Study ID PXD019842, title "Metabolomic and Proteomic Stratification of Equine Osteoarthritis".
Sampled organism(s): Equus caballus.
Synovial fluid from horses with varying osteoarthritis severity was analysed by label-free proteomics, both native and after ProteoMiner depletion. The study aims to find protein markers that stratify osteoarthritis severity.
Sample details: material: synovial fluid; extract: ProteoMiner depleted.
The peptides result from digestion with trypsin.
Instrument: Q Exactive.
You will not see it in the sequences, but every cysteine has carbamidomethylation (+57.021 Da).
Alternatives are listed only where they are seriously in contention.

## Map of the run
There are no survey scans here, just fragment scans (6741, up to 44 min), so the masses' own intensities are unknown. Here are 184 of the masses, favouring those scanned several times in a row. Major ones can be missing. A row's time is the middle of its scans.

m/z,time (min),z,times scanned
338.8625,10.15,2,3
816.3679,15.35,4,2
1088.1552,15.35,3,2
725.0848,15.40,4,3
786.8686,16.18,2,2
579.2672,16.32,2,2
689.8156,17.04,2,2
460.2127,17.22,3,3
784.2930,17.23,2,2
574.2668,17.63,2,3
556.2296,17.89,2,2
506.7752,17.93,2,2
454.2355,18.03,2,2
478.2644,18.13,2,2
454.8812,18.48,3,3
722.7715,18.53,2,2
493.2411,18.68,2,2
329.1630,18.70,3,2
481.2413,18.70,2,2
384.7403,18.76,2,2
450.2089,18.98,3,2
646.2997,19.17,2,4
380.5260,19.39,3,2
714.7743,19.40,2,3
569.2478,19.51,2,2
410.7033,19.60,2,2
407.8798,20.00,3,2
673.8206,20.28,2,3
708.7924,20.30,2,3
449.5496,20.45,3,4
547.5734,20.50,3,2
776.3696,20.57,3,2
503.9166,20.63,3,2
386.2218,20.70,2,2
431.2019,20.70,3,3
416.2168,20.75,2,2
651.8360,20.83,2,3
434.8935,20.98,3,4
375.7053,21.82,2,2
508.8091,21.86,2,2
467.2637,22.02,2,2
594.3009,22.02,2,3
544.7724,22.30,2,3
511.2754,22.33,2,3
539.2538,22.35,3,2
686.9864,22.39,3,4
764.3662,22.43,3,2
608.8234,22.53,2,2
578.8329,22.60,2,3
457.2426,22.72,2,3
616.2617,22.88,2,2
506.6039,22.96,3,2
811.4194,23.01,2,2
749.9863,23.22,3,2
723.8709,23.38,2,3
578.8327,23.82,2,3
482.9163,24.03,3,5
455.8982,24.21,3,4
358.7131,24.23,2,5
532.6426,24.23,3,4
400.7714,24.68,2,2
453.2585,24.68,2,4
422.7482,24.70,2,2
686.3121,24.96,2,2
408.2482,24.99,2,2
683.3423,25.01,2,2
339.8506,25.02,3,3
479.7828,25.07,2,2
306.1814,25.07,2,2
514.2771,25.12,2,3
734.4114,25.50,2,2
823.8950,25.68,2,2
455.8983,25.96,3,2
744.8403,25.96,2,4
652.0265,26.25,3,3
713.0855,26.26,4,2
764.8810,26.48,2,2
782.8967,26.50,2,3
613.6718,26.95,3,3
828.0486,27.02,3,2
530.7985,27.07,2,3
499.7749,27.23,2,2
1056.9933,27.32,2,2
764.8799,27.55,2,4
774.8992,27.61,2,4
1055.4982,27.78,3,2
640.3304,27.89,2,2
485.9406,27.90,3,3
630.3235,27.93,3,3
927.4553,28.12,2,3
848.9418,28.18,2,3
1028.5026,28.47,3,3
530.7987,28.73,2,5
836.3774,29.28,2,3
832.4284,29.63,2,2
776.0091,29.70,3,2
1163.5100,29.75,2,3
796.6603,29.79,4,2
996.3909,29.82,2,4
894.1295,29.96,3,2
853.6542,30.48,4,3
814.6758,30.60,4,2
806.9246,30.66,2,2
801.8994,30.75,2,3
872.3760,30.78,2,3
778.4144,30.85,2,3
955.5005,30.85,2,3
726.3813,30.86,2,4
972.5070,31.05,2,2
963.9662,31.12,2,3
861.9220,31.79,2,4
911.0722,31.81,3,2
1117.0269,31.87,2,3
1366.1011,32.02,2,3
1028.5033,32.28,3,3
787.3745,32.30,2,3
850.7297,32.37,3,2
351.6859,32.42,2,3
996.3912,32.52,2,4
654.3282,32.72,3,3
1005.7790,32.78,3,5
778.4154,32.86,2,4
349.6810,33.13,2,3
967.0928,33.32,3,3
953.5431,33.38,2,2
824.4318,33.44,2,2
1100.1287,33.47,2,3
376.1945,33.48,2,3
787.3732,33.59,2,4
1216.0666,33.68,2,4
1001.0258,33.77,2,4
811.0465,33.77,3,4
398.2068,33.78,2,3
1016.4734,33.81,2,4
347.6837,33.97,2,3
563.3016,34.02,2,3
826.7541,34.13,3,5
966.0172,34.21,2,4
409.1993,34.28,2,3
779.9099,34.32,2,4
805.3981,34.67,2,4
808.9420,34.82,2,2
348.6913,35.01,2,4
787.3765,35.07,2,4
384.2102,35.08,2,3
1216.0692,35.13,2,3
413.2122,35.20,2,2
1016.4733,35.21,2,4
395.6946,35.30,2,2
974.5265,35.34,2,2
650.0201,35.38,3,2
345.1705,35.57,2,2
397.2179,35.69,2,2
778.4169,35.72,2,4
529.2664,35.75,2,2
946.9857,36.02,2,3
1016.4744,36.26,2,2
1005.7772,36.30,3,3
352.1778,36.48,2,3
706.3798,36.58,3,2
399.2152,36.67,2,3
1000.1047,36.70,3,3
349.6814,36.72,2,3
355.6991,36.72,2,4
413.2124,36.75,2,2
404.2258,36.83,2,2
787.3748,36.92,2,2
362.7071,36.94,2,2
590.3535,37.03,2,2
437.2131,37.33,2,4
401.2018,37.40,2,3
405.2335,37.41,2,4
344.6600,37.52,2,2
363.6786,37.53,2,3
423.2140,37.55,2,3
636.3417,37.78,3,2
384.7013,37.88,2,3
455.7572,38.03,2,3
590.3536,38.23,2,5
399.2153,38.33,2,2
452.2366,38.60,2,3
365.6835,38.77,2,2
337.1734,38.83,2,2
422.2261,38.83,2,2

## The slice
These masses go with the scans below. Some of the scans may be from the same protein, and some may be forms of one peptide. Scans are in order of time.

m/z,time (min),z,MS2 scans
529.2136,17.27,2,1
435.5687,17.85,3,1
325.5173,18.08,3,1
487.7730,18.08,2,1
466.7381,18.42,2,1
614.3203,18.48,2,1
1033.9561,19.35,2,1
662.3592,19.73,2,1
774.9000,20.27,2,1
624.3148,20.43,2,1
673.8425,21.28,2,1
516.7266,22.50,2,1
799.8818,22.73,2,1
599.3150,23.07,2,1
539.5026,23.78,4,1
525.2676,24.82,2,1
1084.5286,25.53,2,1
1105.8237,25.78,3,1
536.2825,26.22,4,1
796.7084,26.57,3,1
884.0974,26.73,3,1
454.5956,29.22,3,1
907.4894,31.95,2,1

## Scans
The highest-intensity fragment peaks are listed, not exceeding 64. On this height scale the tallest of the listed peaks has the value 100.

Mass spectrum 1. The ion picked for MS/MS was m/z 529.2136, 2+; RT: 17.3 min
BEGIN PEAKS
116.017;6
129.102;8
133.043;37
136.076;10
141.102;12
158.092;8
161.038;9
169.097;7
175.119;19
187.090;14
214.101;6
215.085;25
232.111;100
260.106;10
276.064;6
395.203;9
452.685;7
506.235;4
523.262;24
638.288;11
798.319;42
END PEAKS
Explained peaks: y1 175.119; y3 395.203; y4 523.262; y5 638.288; y6 798.319; b2 260.106; y1-NH3 158.092; y4-NH3 506.235; a1 133.043; a2 232.111; int(CD) 276.064; Y immonium 136.076
Sequences that fit:
1) CVCDQGYR | 99%
Source protein: Latent-transforming growth factor beta-binding protein 1 (LTBP1, F6W6E8)

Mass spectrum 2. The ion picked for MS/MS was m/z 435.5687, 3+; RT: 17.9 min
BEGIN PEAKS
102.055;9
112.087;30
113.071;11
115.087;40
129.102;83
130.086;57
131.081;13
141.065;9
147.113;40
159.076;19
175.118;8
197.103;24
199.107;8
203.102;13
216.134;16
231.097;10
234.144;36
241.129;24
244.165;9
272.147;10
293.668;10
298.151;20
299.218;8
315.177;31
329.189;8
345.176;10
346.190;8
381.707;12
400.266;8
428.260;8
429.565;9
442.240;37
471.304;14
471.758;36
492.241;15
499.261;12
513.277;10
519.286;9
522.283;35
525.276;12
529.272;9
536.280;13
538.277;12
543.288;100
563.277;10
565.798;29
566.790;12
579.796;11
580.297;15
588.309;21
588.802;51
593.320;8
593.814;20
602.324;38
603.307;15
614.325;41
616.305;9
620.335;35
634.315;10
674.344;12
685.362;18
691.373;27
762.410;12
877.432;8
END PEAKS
Explained peaks: y1 147.113; y2 234.144; y4 519.286; y5 620.335; y6 691.373; y6^2 346.190; y7 762.410; y7^2 381.707; y8 877.432; y11^2 602.324; b2 159.076; b3 315.177; b4 428.260; b5 543.288; b5^2 272.147; b6 614.325; b7 685.362; b9^2 471.758; b10^2 536.280; b11^2 579.796; y1-H2O 129.102; y1-NH3 130.086; y2-H2O 216.134; y3-H2O 345.176; y5-NH3 603.307; y6-NH3 674.344; y11-H2O^2 593.320; y11-NH3^2 593.814; b2-H2O 141.065; b3-NH3 298.151; b5-H2O 525.276; a2 131.081; a4 400.266; precursor-H2O^3 429.565; int(GRID) 442.240; E immonium 102.055; R-NH3 immonium 112.087; b11^2+i 580.297
Sequences that fit:
1) TGRIDAATRESK | 99%
Source protein: Fibrinogen gamma chain (FGG, F6W2Y1)

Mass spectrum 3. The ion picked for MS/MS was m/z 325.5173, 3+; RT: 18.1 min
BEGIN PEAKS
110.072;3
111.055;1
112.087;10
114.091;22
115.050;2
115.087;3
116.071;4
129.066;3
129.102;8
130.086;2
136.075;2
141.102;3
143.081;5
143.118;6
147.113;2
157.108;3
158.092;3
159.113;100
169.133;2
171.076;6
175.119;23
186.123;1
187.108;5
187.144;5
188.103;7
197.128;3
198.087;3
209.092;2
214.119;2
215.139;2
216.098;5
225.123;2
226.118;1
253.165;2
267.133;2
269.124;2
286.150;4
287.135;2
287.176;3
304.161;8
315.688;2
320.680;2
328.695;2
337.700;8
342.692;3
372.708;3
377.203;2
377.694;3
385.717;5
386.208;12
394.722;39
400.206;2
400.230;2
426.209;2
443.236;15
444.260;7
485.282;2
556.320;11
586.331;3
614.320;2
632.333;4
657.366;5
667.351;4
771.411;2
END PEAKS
Explained peaks: y1 175.119; y2 304.161; y4^2 287.176; y5^2 337.700; y6^2 394.722; y7^2 444.260; b2 187.108; y1-H2O 157.108; y1-NH3 158.092; y2-H2O 286.150; y2-NH3 287.135; y3-NH3 443.236; y4-NH3 556.320; y5-NH3 657.366; y5-H2O^2 328.695; y6-NH3 771.411; y6-H2O^2 385.717; y6-NH3^2 386.208; a2 159.113; int(VN-CO) 186.123; int(TL-CO) 187.144; int(NT-CO) 188.103; int(TL-H2O) 197.128; int(NT-H2O) 198.087; int(VN) 214.119; int(TL) 215.139; int(NT) 216.098; int(NTLR) 485.282; R-NH3 immonium 112.087
Sequences that fit:
1) SVNTLRER | 99%
Source protein: Apolipoprotein E (APOE, F6VBP9)

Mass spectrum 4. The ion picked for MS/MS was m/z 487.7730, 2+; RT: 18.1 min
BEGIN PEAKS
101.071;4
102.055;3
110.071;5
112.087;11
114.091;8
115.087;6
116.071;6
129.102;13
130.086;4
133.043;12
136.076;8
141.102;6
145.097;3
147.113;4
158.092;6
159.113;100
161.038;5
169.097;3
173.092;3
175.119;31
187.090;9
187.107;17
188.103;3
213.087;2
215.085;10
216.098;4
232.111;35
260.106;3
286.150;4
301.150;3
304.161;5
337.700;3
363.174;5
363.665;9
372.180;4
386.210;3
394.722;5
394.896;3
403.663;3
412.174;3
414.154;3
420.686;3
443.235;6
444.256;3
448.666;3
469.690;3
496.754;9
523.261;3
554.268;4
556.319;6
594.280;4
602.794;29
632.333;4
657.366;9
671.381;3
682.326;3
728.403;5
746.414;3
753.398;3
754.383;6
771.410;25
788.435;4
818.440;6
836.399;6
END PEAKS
Same neutral mass as scan 3, in a different charge state and at about the same time. Shared peaks include that scan's b2, y1, y2, y5^2, y6^2 and y7^2.
Explained peaks: y1 175.119; y2 304.161; y5^2 337.700; y6 788.435; y6^2 394.722; y7^2 444.256; b2 187.107; b3 301.150; b6 671.381; y1-NH3 158.092; y2-H2O 286.150; y3-NH3 443.235; y4-NH3 556.319; y5-NH3 657.366; y6-NH3 771.410; y6-NH3^2 386.210; b2-H2O 169.097; a2 159.113; int(NT-CO) 188.103; int(NT) 216.098; E immonium 102.055; R-NH3 immonium 112.087
Sequences that fit:
1) SVNTLRER | 98%
Source protein: Apolipoprotein E (APOE, F6VBP9)

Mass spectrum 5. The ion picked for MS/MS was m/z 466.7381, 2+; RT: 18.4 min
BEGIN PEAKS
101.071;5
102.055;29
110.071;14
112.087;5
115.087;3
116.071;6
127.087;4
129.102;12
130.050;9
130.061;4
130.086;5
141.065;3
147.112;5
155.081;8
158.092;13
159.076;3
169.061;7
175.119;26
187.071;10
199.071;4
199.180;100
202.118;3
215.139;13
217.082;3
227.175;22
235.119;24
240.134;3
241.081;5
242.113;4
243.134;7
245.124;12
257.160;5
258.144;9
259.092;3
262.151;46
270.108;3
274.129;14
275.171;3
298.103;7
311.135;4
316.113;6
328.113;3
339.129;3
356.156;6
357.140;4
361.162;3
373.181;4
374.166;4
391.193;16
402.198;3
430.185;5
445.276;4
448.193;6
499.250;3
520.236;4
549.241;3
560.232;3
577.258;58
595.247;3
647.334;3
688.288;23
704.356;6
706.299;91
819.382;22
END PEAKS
Explained peaks: y1 175.119; y2 262.151; y3 391.193; y4 520.236; y5 577.258; y6 706.299; y7 819.382; b2 227.175; y1-NH3 158.092; y2-NH3 245.124; y3-H2O 373.181; y3-NH3 374.166; y5-NH3 560.232; y6-H2O 688.288; a2 199.180; int(EG-CO) 159.076; int(EG-H2O) 169.061; int(EG) 187.071; int(ES-H2O) 199.071; int(LE-CO) 215.139; int(ES) 217.082; int(EE-H2O) 241.081; int(LE) 243.134; int(EE) 259.092; int(EGE-H2O) 298.103; int(EGE) 316.113; E immonium 102.055; R-NH3 immonium 112.087
Sequences that fit:
1) LLEGEESR | 99%
Source protein: Vimentin (VIM, F7B5C4)

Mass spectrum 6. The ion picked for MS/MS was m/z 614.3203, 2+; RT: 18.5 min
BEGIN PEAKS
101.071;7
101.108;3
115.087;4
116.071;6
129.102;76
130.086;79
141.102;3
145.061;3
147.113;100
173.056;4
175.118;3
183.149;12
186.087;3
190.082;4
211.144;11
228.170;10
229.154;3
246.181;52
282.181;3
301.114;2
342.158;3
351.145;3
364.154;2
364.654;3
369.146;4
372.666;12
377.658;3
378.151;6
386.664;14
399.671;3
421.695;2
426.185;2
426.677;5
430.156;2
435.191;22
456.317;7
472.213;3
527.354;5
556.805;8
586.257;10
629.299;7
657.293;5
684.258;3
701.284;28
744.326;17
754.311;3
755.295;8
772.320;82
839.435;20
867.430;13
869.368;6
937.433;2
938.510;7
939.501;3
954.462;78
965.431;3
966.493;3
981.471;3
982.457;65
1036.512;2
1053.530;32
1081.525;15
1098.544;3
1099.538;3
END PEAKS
Explained peaks: y1 147.113; y2 246.181; y4 456.317; y5 527.354; y10^2 556.805; b2 173.056; b3 301.114; b4 430.156; b5 586.257; b6 701.284; b6^2 351.145; b7 772.320; b7^2 386.664; b8 869.368; b8^2 435.191; b9 982.457; b10 1081.525; y1-H2O 129.102; y1-NH3 130.086; y2-H2O 228.170; y2-NH3 229.154; b6-NH3 684.258; b7-H2O 754.311; b7-NH3 755.295; b7-H2O^2 377.658; b7-NH3^2 378.151; b8-H2O^2 426.185; b8-NH3^2 426.677; b9-NH3 965.431; a2 145.061; a7 744.326; a9 954.462; a10 1053.530; int(PI-CO) 183.149; int(GQ) 186.087; int(PI) 211.144; int(API) 282.181; int(ERDA) 472.213; Q immonium 101.071; K immonium 101.108
Sequences that fit:
1) DGQERDAPIVK | 99%
Source protein: Fibronectin (FN1, Q28377)

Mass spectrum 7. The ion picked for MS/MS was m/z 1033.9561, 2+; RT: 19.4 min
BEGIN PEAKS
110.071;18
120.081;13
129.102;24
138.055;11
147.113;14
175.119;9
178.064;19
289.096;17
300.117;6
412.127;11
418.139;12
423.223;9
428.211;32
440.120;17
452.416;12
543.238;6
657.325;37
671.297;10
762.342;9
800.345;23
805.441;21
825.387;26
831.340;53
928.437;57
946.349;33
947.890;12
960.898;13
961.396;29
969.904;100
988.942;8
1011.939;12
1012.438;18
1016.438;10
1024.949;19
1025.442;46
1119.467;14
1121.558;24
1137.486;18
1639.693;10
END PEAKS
Explained peaks: no ion series assigned
Sequences that fit: unassigned

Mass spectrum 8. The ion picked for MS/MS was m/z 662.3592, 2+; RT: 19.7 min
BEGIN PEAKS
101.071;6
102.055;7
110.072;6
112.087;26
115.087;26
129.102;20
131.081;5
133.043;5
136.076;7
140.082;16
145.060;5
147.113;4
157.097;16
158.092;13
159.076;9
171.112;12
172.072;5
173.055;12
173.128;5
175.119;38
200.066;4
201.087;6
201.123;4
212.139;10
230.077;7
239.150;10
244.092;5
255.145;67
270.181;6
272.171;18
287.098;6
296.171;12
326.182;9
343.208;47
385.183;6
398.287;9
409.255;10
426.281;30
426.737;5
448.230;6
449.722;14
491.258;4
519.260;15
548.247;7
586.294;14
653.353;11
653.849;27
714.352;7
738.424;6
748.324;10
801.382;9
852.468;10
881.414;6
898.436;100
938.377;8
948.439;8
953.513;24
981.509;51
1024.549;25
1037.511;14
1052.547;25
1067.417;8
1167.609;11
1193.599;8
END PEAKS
Explained peaks: y1 175.119; y2 272.171; y3 343.208; y6 586.294; y7 714.352; y8 801.382; y9 898.436; y9^2 449.722; b2 171.112; b3 270.181; b4 426.281; b7 738.424; b9 852.468; b9^2 426.737; b10 981.509; b10^2 491.258; b11 1052.547; y1-NH3 158.092; y2-NH3 255.145; y3-NH3 326.182; y9-NH3 881.414; y10-NH3 1037.511; y10-NH3^2 519.260; y12-NH3 1193.599; b4-NH3 409.255; a4 398.287; a10 953.513; a11 1024.549; precursor-H2O^2 653.353; precursor-NH3^2 653.849; int(GV-CO) 129.102; int(GV) 157.097; int(EA) 201.087; int(GGE) 244.092; Q immonium 101.071; E immonium 102.055; R-NH3 immonium 112.087
Sequences that fit:
1) LGVRPSQGGEAPR | 99%
Source protein: Fibronectin (FN1, Q28377)

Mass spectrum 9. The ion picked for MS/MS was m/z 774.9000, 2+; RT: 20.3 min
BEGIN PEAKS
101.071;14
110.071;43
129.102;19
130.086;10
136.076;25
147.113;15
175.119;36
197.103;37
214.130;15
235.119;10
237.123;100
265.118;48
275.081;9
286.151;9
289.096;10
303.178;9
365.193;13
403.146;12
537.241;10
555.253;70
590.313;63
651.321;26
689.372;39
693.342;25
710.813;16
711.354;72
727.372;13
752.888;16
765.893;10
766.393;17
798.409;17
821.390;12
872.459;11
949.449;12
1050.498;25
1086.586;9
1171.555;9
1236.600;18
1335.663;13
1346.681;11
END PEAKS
Explained peaks: y1 175.119; y2 303.178; y7 821.390; y8 949.449; y9 1050.498; y11 1236.600; y12 1335.663; b2 214.130; b9 872.459; b11 1086.586; y2-NH3 286.151; b2-NH3 197.103; b8-NH3 798.409; precursor-H2O^2 765.893; precursor-NH3^2 766.393; Q immonium 101.071
Sequences that fit:
1) GRVSVTQSGLTCQR | 99%
Source protein: Plasminogen (PLG, A0A9L0SQ87)

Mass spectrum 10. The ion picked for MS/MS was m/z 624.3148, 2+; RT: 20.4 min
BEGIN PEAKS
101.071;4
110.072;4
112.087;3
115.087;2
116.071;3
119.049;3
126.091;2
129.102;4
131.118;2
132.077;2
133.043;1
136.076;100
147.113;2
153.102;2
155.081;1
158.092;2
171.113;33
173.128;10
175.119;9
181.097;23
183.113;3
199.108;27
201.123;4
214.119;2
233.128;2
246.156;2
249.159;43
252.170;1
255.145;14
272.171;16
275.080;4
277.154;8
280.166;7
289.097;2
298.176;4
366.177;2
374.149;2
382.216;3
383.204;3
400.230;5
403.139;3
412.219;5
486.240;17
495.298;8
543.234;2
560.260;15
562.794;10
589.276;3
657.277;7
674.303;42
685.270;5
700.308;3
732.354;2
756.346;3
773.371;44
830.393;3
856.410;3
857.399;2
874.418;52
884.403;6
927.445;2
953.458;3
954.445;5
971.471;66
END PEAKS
Explained peaks: y1 175.119; y2 272.171; y3 400.230; y4 560.260; y5 674.303; y6 773.371; y7 874.418; y8 971.471; y8^2 486.240; b2 277.154; y1-NH3 158.092; y2-NH3 255.145; y3-H2O 382.216; y3-NH3 383.204; y4-NH3 543.234; y5-NH3 657.277; y6-NH3 756.346; y7-H2O 856.410; y7-NH3 857.399; y8-H2O 953.458; y8-NH3 954.445; b7-H2O 830.393; a2 249.159; int(PT-CO) 171.113; int(TV-CO) 173.128; int(PT-H2O) 181.097; int(TV-H2O) 183.113; int(PT) 199.108; int(TV) 201.123; int(VN) 214.119; int(NC) 275.080; int(PTV-H2O) 280.166; int(CQ) 289.097; int(PTV) 298.176; int(VNC) 374.149; int(NCQ) 403.139; int(PTVN) 412.219; int(PTVNCQ) 700.308; Q immonium 101.071; R-NH3 immonium 112.087; C(cam) immonium 133.043; Y immonium 136.076
Sequences that fit:
1) IYPTVNCQPR | 99%
Source protein: Thiol proteinase inhibitor (KNG1, A0A5F5PUE2)

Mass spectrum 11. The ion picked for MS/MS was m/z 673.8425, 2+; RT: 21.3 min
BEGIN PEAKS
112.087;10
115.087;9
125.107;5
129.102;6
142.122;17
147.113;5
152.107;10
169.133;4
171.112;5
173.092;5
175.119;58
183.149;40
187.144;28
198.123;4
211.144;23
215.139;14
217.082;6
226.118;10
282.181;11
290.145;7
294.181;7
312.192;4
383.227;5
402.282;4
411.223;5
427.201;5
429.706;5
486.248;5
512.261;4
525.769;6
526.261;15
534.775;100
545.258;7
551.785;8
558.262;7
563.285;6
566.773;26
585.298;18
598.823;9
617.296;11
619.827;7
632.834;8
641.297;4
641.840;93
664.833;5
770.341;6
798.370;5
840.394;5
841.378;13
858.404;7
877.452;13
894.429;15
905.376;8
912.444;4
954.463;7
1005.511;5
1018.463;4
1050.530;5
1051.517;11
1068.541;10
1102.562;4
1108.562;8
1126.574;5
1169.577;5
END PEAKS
Explained peaks: y1 175.119; y2 290.145; y9^2 566.773; y10^2 617.296; b2 215.139; b3 312.192; y7-CH4SO 858.404; y7-NH3 905.376; y8-NH3 1018.463; y9-CH4SO 1068.541; y9-CH4SO^2 534.775; y9-NH3^2 558.262; y10-CH4SO^2 585.298; b3-H2O 294.181; b10-CH4SO 1108.562; a2 187.144; precursor-CH4SO^2 641.840; precursor-H2O^2 664.833; int(PLA) 282.181; int(TPLA) 383.227; int(PLAE) 411.223; R-NH3 immonium 112.087
Sequences that fit:
1) LTPLAEEM[+15.9949]RDR | 98%
Source protein: Apolipoprotein A-I (APOA1, A0A9L0RR06)

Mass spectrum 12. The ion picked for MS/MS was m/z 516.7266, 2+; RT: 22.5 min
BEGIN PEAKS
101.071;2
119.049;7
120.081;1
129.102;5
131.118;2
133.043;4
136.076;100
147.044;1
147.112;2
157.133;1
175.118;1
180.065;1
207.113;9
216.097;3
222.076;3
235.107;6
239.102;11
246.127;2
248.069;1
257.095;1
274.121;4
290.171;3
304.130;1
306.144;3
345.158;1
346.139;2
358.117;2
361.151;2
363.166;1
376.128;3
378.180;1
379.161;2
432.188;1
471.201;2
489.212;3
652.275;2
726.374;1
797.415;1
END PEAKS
Explained peaks: y2 239.102; b2 274.121; b3 361.151; b4 489.212; b5 652.275; y4-H2O 363.166; b4-H2O 471.201; a2 246.127; int(YA-CO) 207.113; int(SQ) 216.097; int(YA) 235.107; int(CS) 248.069; int(YAA) 306.144; int(CSQ-H2O) 358.117; int(CSQ) 376.128; int(SQY) 379.161; Q immonium 101.071; C(cam) immonium 133.043; Y immonium 136.076
Sequences that fit:
1) LCSQYAAYG | 60%
2) ICSQYAAYG | 15%
3) other | 25%
The I/L forms fit the peaks equally well.
Source protein: Vitamin D-binding protein (GC, F6T0P6), if the peptide is right

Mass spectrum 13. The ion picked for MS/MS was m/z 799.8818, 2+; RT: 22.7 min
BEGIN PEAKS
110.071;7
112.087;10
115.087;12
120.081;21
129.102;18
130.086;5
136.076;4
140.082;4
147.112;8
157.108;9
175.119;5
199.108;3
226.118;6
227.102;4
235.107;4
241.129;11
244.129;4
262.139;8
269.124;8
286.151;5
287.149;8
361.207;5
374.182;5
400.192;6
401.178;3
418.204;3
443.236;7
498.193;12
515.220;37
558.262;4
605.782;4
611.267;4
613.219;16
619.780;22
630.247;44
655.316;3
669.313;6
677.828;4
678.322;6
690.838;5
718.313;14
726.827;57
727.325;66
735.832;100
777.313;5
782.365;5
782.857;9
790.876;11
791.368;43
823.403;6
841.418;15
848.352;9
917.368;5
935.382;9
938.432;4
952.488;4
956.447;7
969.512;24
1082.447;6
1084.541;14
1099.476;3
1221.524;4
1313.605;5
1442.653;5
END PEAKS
Explained peaks: y1 147.112; y2 262.139; y3 361.207; y8 969.512; y9 1084.541; y11 1313.605; y12 1442.653; b2 286.151; b3 400.192; b4 515.220; b5 630.247; b6 777.313; b7 848.352; b8 935.382; b9 1082.447; b10^2 619.780; b11^2 669.313; b12^2 726.827; y1-H2O 129.102; y1-NH3 130.086; y2-H2O 244.129; y8-NH3 952.488; b2-NH3 269.124; b4-NH3 498.193; b5-NH3 613.219; b8-H2O 917.368; b10-NH3 1221.524; b10-NH3^2 611.267; b12-NH3^2 718.313; precursor-H2O^2 790.876; precursor-NH3^2 791.368; int(SF) 235.107; R-NH3 immonium 112.087; F immonium 120.081; b12^2+i 727.325
Sequences that fit:
1) RENDDFASFRVDK | 99%
Source protein: Histidine-rich glycoprotein (hrg, A0A915VF08)

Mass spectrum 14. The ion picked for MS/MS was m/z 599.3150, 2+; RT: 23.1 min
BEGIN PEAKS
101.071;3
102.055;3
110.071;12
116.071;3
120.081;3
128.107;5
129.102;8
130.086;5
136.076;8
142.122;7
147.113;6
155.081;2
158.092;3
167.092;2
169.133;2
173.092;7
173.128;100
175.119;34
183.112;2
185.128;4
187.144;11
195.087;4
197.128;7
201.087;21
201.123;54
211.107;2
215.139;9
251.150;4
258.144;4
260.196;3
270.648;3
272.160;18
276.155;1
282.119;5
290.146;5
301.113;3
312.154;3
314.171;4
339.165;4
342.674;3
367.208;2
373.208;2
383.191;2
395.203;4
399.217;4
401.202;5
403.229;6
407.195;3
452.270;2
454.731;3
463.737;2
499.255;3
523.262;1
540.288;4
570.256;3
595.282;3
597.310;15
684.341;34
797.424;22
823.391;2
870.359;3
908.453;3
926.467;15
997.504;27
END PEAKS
Explained peaks: y1 175.119; y2 290.146; y3 403.229; y4 540.288; y5 597.310; y6 684.341; y6^2 342.674; y7 797.424; y7^2 399.217; y8 926.467; y8^2 463.737; y9 997.504; y9^2 499.255; b2 201.123; b3 272.160; b4 401.202; y1-NH3 158.092; y4-NH3 523.262; y8-H2O 908.453; y8-H2O^2 454.731; b2-H2O 183.112; b4-H2O 383.191; a2 173.128; a4 373.208; int(GH-CO) 167.092; int(AE-CO) 173.092; int(LA) 185.128; int(GH) 195.087; int(AE) 201.087; int(HL) 251.150; int(LSG) 258.144; int(SGH) 282.119; int(LAE) 314.171; int(LSGH) 395.203; E immonium 102.055; H immonium 110.071
Sequences that fit:
1) SLAELSGHLDR | 99%
Source protein: Apolipoprotein A-IV (APOA4, A0A5F5PEE6)

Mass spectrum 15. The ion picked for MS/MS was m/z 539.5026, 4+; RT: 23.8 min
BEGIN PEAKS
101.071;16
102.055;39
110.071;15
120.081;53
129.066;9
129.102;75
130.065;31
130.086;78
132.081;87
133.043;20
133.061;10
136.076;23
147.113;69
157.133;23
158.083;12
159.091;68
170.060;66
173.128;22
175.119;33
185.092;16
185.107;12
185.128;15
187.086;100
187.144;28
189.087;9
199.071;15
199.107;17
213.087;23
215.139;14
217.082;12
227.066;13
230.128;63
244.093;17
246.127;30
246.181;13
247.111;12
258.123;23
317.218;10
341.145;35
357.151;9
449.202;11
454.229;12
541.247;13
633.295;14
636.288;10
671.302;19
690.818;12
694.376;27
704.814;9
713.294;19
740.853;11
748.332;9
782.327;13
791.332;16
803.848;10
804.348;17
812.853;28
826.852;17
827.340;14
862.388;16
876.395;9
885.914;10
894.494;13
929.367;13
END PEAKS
Explained peaks: y1 147.113; y2 246.181; y3 317.218; y15^3 633.295; b2 258.123; b11^2 713.294; b12^2 791.332; y1-H2O 129.102; y1-NH3 130.086; y14-NH3^2 876.395; b12-H2O^2 782.327; a2 230.128; Q immonium 101.071; E immonium 102.055; C(cam) immonium 133.043; Y immonium 136.076; W immonium 159.091
Sequences that fit:
1) AWEDTLDRYCDREQAVK | 90%
Source protein: Extracellular matrix protein 1 (ECM1, F6QYS3)

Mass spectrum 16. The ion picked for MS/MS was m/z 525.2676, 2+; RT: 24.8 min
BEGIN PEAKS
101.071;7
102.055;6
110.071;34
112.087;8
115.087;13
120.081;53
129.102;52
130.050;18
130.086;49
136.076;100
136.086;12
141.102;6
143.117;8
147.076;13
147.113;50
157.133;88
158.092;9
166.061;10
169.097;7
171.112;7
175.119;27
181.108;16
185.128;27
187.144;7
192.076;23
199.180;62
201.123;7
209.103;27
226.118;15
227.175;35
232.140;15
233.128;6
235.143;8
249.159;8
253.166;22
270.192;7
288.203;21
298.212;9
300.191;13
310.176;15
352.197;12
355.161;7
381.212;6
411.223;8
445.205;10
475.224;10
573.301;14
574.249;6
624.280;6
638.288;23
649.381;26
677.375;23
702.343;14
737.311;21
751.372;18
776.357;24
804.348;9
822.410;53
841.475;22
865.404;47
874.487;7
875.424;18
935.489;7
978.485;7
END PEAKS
Explained peaks: y1 147.113; y6 702.343; y7 865.404; y8 978.485; b2 185.128; b7 804.348; y1-H2O 129.102; y1-NH3 130.086; a2 157.133; a7 776.357; F immonium 120.081; Y immonium 136.076
Sequences that fit:
1) ALYEGFTVK, carrying a sodium ion in place of a proton (+21.982 Da) at an undetermined site | 90%
Source protein: Fibrinogen beta chain (FGB, F6PH38)

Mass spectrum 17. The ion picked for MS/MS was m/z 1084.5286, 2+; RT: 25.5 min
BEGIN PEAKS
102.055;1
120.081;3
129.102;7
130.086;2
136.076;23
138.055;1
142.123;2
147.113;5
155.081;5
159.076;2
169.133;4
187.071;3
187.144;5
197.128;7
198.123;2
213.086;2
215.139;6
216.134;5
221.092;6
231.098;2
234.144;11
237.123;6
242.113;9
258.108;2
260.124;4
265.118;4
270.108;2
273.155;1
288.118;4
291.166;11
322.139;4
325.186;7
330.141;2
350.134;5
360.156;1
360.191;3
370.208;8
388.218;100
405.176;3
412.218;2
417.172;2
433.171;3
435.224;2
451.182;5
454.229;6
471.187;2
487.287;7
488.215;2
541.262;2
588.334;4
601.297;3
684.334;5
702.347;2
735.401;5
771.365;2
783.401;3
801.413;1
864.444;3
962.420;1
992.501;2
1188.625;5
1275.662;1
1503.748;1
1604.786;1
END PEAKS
Explained peaks: y1 147.113; y2 234.144; y3 291.166; y4 388.218; y5 487.287; y6 588.334; y7 735.401; y8 864.444; y9 992.501; y11 1188.625; y12 1275.662; y15 1503.748; y16 1604.786; b2 215.139; b4 435.224; y1-H2O 129.102; y1-NH3 130.086; y2-H2O 216.134; y3-H2O 273.155; y4-H2O 370.208; b2-H2O 197.128; b3-H2O 360.191; b10-H2O 962.420; a2 187.144; int(PG) 155.081; int(TG) 159.076; int(GE) 187.071; int(ET-H2O) 213.086; int(YG) 221.092; int(ET) 231.098; int(TY-CO) 237.123; int(PGS) 242.113; int(QE) 258.108; int(TY) 265.118; int(GET-H2O) 270.108; int(GET) 288.118; int(TYG) 322.139; int(PVQ) 325.186; int(TGGN) 330.141; int(YGE) 350.134; int(QEF) 405.176; int(SPVQ) 412.218; int(TYGE) 451.182; int(PVQE) 454.229; int(PVQEF) 601.297; int(PVQEFT) 702.347; E immonium 102.055; F immonium 120.081; Y immonium 136.076
Sequences that fit:
1) ITYGETGGNSPVQEFTVPGSK | 99%
Source protein: Fibronectin (FN1, Q28377)

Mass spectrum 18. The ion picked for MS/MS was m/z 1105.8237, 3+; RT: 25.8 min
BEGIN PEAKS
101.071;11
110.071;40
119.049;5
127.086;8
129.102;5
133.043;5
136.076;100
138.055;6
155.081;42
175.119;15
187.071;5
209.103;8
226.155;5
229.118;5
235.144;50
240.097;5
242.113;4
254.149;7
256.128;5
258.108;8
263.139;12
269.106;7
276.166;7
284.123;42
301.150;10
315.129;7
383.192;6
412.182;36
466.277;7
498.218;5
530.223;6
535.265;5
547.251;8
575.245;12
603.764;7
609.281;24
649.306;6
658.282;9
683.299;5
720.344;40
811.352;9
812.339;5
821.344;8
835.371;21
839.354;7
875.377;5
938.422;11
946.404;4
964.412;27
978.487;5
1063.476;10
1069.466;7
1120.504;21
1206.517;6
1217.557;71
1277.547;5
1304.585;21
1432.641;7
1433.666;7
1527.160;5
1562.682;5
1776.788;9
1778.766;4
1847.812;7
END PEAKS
Explained peaks: y1 175.119; y2 276.166; y4 535.265; y5 649.306; y6 720.344; y7 835.371; y8 964.412; y9 1063.476; y10 1120.504; y11 1217.557; y11^2 609.281; y12 1304.585; y13 1432.641; y16 1776.788; y17 1847.812; y27^2 1527.160; b2 263.139; b8 938.422; y8-H2O 946.404; a2 235.144; int(PG-CO) 127.086; int(PG) 155.081; int(GE) 187.071; int(HA) 209.103; int(VE) 229.118; int(EQ-H2O) 240.097; int(SPG) 242.113; int(PGV) 254.149; int(EQ) 258.108; int(MH) 269.106; int(PGE) 284.123; int(GEQ) 315.129; int(PGVE) 383.192; int(PGEQ) 412.182; int(PGVED) 498.218; int(PGEQY) 575.245; Q immonium 101.071; H immonium 110.071; C(cam) immonium 133.043; Y immonium 136.076
Sequences that fit:
1) VYPGEQYTYVMHASQEQSPGVEDANCVTR | 99%
Source protein: Ceruloplasmin (CP, F6PQ46)

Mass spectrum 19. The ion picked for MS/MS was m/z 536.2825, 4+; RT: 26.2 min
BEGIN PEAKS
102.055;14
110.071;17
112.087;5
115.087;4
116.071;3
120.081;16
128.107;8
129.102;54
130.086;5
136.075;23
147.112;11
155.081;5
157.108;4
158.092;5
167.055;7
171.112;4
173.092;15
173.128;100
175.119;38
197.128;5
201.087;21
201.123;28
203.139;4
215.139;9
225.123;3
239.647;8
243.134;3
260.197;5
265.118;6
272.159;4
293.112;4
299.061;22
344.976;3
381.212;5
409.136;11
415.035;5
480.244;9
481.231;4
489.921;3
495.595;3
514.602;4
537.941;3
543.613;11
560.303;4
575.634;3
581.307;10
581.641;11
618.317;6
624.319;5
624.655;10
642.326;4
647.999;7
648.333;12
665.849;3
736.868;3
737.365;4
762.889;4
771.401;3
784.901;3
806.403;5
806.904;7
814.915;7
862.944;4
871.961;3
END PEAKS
Relative to scan 14, this peptide measures about 944.49 Da heavier. The peaks in common include that scan's b2, b3 and y1. Shifted by that mass, divided by the ion's charge: that scan's y6^2 to 814.915 (y13^2 here).
Explained peaks: y1 175.119; y3^2 239.647; y8^2 560.303; y11^3 495.595; y12^2 771.401; y12^3 514.602; y13^2 814.915; y13^3 543.613; y14^3 581.307; y15^3 624.319; y16^3 647.999; b2 201.123; b3 272.159; y1-H2O 157.108; y1-NH3 158.092; y10-NH3^2 665.849; y12-NH3^2 762.889; y13-NH3^2 806.403; y14-NH3^2 862.944; a2 173.128; int(AE-CO) 173.092; int(AE) 201.087; int(EL-CO) 215.139; int(EL-H2O) 225.123; int(EL) 243.134; E immonium 102.055; H immonium 110.071; R-NH3 immonium 112.087; F immonium 120.081; y14^3+i 581.641; y15^3+i 624.655; y16^3+i 648.333; y13-NH3^2+i 806.904
Sequences that fit:
1) SLAELSGHLDRQVEEFRR | 99%
Source protein: Apolipoprotein A-IV (APOA4, A0A5F5PEE6)

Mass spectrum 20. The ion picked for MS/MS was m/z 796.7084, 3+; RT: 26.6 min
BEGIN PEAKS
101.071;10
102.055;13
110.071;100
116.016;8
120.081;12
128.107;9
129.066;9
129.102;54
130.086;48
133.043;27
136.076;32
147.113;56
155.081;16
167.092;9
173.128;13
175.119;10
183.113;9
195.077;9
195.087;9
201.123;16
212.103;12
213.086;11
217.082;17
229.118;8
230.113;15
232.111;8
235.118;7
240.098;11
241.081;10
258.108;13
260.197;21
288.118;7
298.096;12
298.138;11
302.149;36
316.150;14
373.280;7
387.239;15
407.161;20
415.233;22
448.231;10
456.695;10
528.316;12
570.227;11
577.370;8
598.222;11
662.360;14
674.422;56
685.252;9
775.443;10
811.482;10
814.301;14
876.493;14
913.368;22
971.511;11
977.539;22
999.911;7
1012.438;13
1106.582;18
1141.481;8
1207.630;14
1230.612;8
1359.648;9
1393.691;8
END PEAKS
Explained peaks: y1 147.113; y2 260.197; y3 373.280; y5 577.370; y6 674.422; y7 811.482; y8 971.511; y10 1230.612; y11 1359.648; b2 258.108; y1-H2O 129.102; y1-NH3 130.086; b2-H2O 240.098; b2-NH3 241.081; b5-NH3 598.222; b6-NH3 685.252; b7-NH3 814.301; b7-H2O^2 407.161; b8-NH3 913.368; b8-H2O^2 456.695; b9-NH3 1012.438; b10-NH3 1141.481; b17-NH3^2 999.911; a1 101.071; a2 230.113; int(PG) 155.081; int(GH-CO) 167.092; int(GH) 195.087; int(SE) 217.082; int(EV) 229.118; int(HP) 235.118; int(CH) 298.096; int(PGF) 302.149; int(PGFL) 415.233; int(PGFLL) 528.316; E immonium 102.055; H immonium 110.071; F immonium 120.081; C(cam) immonium 133.043; Y immonium 136.076
Sequences that fit:
1) QEYGHSEVVECVCHPGFLLK | 99%
Source protein: Complement factor H (CFH, F7E3H8)
Likely interfering peptide: VTDATETTITISWR (2+, m/z 797.41): y1 175.119; b2 201.123; b3 316.150; y3 448.231; y5 662.360; y6 775.443; y7 876.493; y8 977.539; y9 1106.582; y10 1207.630; y12 1393.691

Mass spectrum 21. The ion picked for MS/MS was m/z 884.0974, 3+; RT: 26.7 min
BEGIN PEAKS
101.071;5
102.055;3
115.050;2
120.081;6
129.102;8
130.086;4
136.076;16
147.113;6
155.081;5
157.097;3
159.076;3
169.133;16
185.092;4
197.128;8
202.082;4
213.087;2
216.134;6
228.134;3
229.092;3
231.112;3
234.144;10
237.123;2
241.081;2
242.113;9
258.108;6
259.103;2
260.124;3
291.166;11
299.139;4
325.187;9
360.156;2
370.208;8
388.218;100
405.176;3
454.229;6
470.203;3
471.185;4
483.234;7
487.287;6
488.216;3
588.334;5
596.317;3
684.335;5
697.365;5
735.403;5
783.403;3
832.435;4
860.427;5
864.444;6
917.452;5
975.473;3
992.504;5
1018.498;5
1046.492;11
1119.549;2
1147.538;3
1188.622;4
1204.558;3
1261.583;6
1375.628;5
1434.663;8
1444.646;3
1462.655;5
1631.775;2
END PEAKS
Relative to scan 17, the neutral mass is about 482.23 Da heavier. Recurring here: scan 17's y3, y4, y5, y6, y7, y8, y9 and y11. Moved by the same mass: that scan's b2 to 697.365 (b5 here), b4 to 917.452 (b7 here).
Explained peaks: y1 147.113; y2 234.144; y3 291.166; y4 388.218; y5 487.287; y6 588.334; y7 735.403; y8 864.444; y9 992.504; y11 1188.622; b3 483.234; b4 596.317; b5 697.365; b6 860.427; b7 917.452; b8 1046.492; b9 1147.538; b10 1204.558; b11 1261.583; b12 1375.628; b13 1462.655; y1-H2O 129.102; y1-NH3 130.086; y2-H2O 216.134; y4-H2O 370.208; y9-NH3 975.473; b13-H2O 1444.646; a2 299.139; a6 832.435; a8 1018.498; a9 1119.549; a13 1434.663; int(GG) 115.050; int(PG) 155.081; int(SP-CO) 157.097; int(TG) 159.076; int(PV-CO) 169.133; int(SP) 185.092; int(PV) 197.128; int(NS) 202.082; int(VQ) 228.134; int(GGN) 229.092; int(PGS) 242.113; int(QE) 258.108; int(GNS) 259.103; int(PVQ) 325.187; int(QEF) 405.176; int(PVQE) 454.229; Q immonium 101.071; E immonium 102.055; F immonium 120.081; Y immonium 136.076
Sequences that fit:
1) YYRITYGETGGNSPVQEFTVPGSK | 99%
Source protein: Fibronectin (FN1, Q28377)

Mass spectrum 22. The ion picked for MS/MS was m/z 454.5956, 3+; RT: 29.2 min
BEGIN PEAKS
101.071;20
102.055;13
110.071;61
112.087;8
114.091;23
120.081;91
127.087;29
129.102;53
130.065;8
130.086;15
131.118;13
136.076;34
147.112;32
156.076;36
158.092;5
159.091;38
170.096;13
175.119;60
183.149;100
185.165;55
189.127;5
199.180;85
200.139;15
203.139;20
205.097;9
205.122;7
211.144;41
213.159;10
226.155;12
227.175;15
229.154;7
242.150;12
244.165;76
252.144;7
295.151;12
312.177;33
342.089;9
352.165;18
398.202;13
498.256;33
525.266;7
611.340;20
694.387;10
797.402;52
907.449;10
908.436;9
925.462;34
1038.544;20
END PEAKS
Explained peaks: y1 175.119; y2 312.177; y3 498.256; y4 611.340; y6 797.402; y7 925.462; y8 1038.544; b2 227.175; y1-NH3 158.092; y2-NH3 295.151; y7-H2O 907.449; y7-NH3 908.436; a2 199.180; int(PLQGE) 525.266; Q immonium 101.071; E immonium 102.055; H immonium 110.071; R-NH3 immonium 112.087; W immonium 159.091
Sequences that fit:
1) LLPLQGELWHR | 99%
Source protein: Interferon-induced very large GTPase 1-like protein (GVIN1, L7MRH6)

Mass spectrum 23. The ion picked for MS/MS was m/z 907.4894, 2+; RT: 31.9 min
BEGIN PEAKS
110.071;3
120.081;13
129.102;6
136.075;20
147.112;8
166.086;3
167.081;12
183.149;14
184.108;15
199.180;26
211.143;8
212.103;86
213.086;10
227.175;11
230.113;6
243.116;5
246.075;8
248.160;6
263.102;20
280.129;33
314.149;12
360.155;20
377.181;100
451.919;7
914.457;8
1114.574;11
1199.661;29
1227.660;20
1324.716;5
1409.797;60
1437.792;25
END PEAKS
Explained peaks: y1 166.086; y2 280.129; y3 377.181; b2 227.175; b8 914.457; b10 1114.574; b11 1227.660; b12 1324.716; b13 1437.792; y2-NH3 263.102; y3-NH3 360.155; a2 199.180; a11 1199.661; a13 1409.797; int(LP-CO) 183.149; int(PN-CO) 184.108; int(LP) 211.143; int(PN) 212.103; F immonium 120.081
Sequences that fit:
1) LLEGEESRISLPLPNF | 99%
Source protein: Vimentin (VIM, F7B5C4)

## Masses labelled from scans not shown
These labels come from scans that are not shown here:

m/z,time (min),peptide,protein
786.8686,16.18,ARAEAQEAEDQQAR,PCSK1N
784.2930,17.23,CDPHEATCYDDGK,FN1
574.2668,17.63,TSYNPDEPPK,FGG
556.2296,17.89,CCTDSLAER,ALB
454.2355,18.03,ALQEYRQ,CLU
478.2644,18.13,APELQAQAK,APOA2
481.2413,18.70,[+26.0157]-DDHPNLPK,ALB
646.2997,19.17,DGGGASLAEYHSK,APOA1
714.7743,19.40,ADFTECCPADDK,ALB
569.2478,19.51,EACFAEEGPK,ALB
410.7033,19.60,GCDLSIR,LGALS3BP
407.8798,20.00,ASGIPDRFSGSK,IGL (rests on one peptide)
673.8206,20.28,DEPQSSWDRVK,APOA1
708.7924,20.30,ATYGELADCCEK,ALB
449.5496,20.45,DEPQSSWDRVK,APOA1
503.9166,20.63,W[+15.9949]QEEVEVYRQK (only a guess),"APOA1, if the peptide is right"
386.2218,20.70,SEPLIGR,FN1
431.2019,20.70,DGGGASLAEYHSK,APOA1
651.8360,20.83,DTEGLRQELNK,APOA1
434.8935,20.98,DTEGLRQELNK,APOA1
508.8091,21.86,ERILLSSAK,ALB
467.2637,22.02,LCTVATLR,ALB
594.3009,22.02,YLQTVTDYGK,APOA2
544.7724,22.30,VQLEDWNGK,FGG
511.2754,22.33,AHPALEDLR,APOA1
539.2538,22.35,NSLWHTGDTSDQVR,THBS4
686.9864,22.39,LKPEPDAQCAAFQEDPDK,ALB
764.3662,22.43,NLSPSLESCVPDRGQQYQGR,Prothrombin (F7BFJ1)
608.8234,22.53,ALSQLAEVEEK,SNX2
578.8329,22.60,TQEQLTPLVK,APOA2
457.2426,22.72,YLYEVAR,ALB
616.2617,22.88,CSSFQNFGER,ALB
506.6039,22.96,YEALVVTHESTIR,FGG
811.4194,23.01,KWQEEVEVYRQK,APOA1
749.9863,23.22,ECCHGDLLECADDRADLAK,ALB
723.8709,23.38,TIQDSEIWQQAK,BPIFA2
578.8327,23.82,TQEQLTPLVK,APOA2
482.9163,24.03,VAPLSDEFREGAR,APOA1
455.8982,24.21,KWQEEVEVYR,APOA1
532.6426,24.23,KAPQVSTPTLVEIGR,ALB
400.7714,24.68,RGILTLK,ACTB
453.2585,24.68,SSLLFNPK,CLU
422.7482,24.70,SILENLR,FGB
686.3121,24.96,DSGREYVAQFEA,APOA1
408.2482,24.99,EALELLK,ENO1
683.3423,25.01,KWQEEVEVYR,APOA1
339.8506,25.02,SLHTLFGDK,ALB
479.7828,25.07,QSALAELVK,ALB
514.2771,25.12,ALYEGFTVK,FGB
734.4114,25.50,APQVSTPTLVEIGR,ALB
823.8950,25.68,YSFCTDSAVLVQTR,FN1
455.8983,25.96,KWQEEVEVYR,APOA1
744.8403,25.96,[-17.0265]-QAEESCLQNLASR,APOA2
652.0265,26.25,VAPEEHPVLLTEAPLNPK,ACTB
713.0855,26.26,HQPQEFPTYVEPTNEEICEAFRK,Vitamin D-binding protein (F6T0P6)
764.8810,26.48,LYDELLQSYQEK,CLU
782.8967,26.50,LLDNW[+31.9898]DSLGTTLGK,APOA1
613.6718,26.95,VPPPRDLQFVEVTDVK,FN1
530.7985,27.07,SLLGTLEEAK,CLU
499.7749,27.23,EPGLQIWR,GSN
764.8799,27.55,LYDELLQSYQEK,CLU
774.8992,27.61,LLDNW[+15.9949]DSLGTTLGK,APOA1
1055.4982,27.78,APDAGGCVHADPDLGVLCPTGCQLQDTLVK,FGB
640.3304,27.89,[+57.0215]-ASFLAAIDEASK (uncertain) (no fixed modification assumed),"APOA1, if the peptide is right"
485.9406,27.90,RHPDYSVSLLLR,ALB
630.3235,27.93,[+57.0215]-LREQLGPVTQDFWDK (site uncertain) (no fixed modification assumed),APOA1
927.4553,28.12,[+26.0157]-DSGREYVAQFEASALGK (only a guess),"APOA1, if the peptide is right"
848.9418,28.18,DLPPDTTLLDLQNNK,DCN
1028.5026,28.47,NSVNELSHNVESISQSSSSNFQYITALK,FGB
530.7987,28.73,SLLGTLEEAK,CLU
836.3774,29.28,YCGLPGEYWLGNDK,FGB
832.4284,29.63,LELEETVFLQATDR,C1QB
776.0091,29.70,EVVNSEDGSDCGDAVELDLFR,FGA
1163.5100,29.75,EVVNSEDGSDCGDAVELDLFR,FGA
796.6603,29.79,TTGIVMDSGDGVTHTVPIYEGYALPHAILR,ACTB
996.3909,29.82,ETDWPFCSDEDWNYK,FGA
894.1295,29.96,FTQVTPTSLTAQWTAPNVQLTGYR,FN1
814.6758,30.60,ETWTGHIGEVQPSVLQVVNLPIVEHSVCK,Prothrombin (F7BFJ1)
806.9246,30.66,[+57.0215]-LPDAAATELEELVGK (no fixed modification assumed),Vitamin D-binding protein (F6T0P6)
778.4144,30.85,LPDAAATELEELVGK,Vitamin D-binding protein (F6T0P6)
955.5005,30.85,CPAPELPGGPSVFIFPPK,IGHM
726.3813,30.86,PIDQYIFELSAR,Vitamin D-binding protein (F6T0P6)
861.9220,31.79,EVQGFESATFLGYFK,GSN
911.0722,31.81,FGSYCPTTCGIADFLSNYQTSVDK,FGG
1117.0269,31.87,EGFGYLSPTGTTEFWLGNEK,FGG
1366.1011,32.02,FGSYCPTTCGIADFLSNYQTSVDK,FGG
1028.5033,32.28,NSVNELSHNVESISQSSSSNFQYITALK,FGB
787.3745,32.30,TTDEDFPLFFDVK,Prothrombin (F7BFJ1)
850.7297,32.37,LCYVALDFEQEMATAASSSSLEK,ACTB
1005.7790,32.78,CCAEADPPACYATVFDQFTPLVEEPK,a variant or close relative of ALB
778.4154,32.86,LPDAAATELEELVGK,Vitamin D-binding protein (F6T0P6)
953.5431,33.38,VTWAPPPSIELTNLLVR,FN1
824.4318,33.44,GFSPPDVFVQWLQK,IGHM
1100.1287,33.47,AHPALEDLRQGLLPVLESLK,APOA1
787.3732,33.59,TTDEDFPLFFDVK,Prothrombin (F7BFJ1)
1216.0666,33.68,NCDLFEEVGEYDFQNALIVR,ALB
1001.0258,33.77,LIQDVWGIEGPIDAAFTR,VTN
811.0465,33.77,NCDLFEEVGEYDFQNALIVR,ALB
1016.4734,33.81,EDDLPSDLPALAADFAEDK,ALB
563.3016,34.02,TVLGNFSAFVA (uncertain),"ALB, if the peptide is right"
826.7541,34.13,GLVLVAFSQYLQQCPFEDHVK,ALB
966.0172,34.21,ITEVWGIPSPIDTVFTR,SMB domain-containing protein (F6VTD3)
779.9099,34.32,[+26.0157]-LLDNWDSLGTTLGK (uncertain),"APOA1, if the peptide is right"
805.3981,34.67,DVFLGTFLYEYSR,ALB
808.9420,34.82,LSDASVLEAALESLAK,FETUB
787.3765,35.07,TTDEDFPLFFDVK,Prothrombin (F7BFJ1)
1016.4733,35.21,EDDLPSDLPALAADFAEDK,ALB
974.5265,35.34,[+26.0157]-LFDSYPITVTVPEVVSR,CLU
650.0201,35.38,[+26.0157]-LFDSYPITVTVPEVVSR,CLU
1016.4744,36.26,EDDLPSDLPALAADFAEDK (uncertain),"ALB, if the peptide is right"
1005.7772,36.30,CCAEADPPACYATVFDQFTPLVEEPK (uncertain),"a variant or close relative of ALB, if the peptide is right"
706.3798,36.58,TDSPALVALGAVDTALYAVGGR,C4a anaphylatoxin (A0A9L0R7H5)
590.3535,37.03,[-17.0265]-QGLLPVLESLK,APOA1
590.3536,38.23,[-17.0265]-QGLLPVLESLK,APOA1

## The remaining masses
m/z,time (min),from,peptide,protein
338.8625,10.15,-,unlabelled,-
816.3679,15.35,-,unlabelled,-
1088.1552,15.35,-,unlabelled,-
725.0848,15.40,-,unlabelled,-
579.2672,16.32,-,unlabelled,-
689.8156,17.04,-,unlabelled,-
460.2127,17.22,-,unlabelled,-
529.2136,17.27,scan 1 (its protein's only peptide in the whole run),CVCDQGYR,LTBP1 (rests on one peptide)
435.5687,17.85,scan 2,TGRIDAATRESK,FGG
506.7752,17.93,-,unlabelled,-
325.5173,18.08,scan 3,SVNTLRER,APOE
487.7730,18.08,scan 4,SVNTLRER,APOE
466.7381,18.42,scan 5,LLEGEESR,VIM
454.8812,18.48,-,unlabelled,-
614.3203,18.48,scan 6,DGQERDAPIVK,FN1
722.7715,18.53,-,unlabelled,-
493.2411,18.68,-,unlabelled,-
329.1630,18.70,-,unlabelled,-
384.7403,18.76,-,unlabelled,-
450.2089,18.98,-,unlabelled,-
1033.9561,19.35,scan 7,unlabelled,-
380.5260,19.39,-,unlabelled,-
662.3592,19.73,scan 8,LGVRPSQGGEAPR,FN1
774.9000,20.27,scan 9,GRVSVTQSGLTCQR,PLG
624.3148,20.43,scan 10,IYPTVNCQPR,KNG1
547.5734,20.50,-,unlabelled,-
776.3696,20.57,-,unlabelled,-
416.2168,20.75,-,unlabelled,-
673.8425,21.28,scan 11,LTPLAEEM[+15.9949]RDR,APOA1
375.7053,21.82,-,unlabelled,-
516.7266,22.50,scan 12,LCSQYAAYG (uncertain),"Vitamin D-binding protein (F6T0P6), if the peptide is right"
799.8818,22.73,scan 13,RENDDFASFRVDK,hrg
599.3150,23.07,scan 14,SLAELSGHLDR,APOA4
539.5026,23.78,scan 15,AWEDTLDRYCDREQAVK,ECM1
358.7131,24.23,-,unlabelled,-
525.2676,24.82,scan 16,ALYEGFTVK + a sodium ion in place of a proton (+21.982 Da) (site open),FGB
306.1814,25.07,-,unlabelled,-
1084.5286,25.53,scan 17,ITYGETGGNSPVQEFTVPGSK,FN1
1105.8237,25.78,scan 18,VYPGEQYTYVMHASQEQSPGVEDANCVTR,Ceruloplasmin (F6PQ46)
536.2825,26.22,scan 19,SLAELSGHLDRQVEEFRR,APOA4
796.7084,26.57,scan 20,QEYGHSEVVECVCHPGFLLK,CFH
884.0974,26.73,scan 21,YYRITYGETGGNSPVQEFTVPGSK,FN1
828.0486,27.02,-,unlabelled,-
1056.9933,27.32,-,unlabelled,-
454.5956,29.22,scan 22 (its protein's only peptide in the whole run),LLPLQGELWHR,GVIN1 (rests on one peptide)
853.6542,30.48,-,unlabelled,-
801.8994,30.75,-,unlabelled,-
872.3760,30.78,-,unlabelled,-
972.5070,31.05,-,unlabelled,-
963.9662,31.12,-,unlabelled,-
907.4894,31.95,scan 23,LLEGEESRISLPLPNF,VIM
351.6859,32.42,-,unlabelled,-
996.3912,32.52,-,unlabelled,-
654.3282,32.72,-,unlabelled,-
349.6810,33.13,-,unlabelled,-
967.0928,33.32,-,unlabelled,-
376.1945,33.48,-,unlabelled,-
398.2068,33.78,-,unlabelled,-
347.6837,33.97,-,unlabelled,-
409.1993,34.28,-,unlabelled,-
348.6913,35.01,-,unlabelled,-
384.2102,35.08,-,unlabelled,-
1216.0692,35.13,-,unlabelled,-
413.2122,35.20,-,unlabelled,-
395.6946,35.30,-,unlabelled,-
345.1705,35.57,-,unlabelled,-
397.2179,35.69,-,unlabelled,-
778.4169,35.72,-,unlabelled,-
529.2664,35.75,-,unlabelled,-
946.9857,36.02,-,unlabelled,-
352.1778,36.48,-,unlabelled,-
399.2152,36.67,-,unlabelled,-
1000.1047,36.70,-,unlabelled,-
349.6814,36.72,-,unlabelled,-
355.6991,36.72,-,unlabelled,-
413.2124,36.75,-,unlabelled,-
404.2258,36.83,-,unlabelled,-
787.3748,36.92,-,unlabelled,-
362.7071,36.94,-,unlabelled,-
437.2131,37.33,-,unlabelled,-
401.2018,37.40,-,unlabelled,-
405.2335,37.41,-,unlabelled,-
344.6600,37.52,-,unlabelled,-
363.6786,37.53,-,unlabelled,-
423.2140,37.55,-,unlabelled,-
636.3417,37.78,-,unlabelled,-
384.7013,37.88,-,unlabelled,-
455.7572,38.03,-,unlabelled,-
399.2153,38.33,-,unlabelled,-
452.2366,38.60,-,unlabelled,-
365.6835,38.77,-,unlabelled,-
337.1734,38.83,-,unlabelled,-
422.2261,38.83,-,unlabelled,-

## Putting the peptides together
- Scans 5 and 23: 2 peptides of Vimentin (VIM, F7B5C4). These scans cover residues 403-418 of its 471 residues.
- Scans 6, 8, 17 and 21: 4 peptides of Fibronectin (FN1, Q28377). These scans cover residues 1117-1129, 1158-1168 and 1568-1591 of its 2477 residues.
- Scans 14 and 19: 2 peptides of Apolipoprotein A-IV (APOA4, A0A5F5PEE6). These scans cover residues 288-305 of its 381 residues.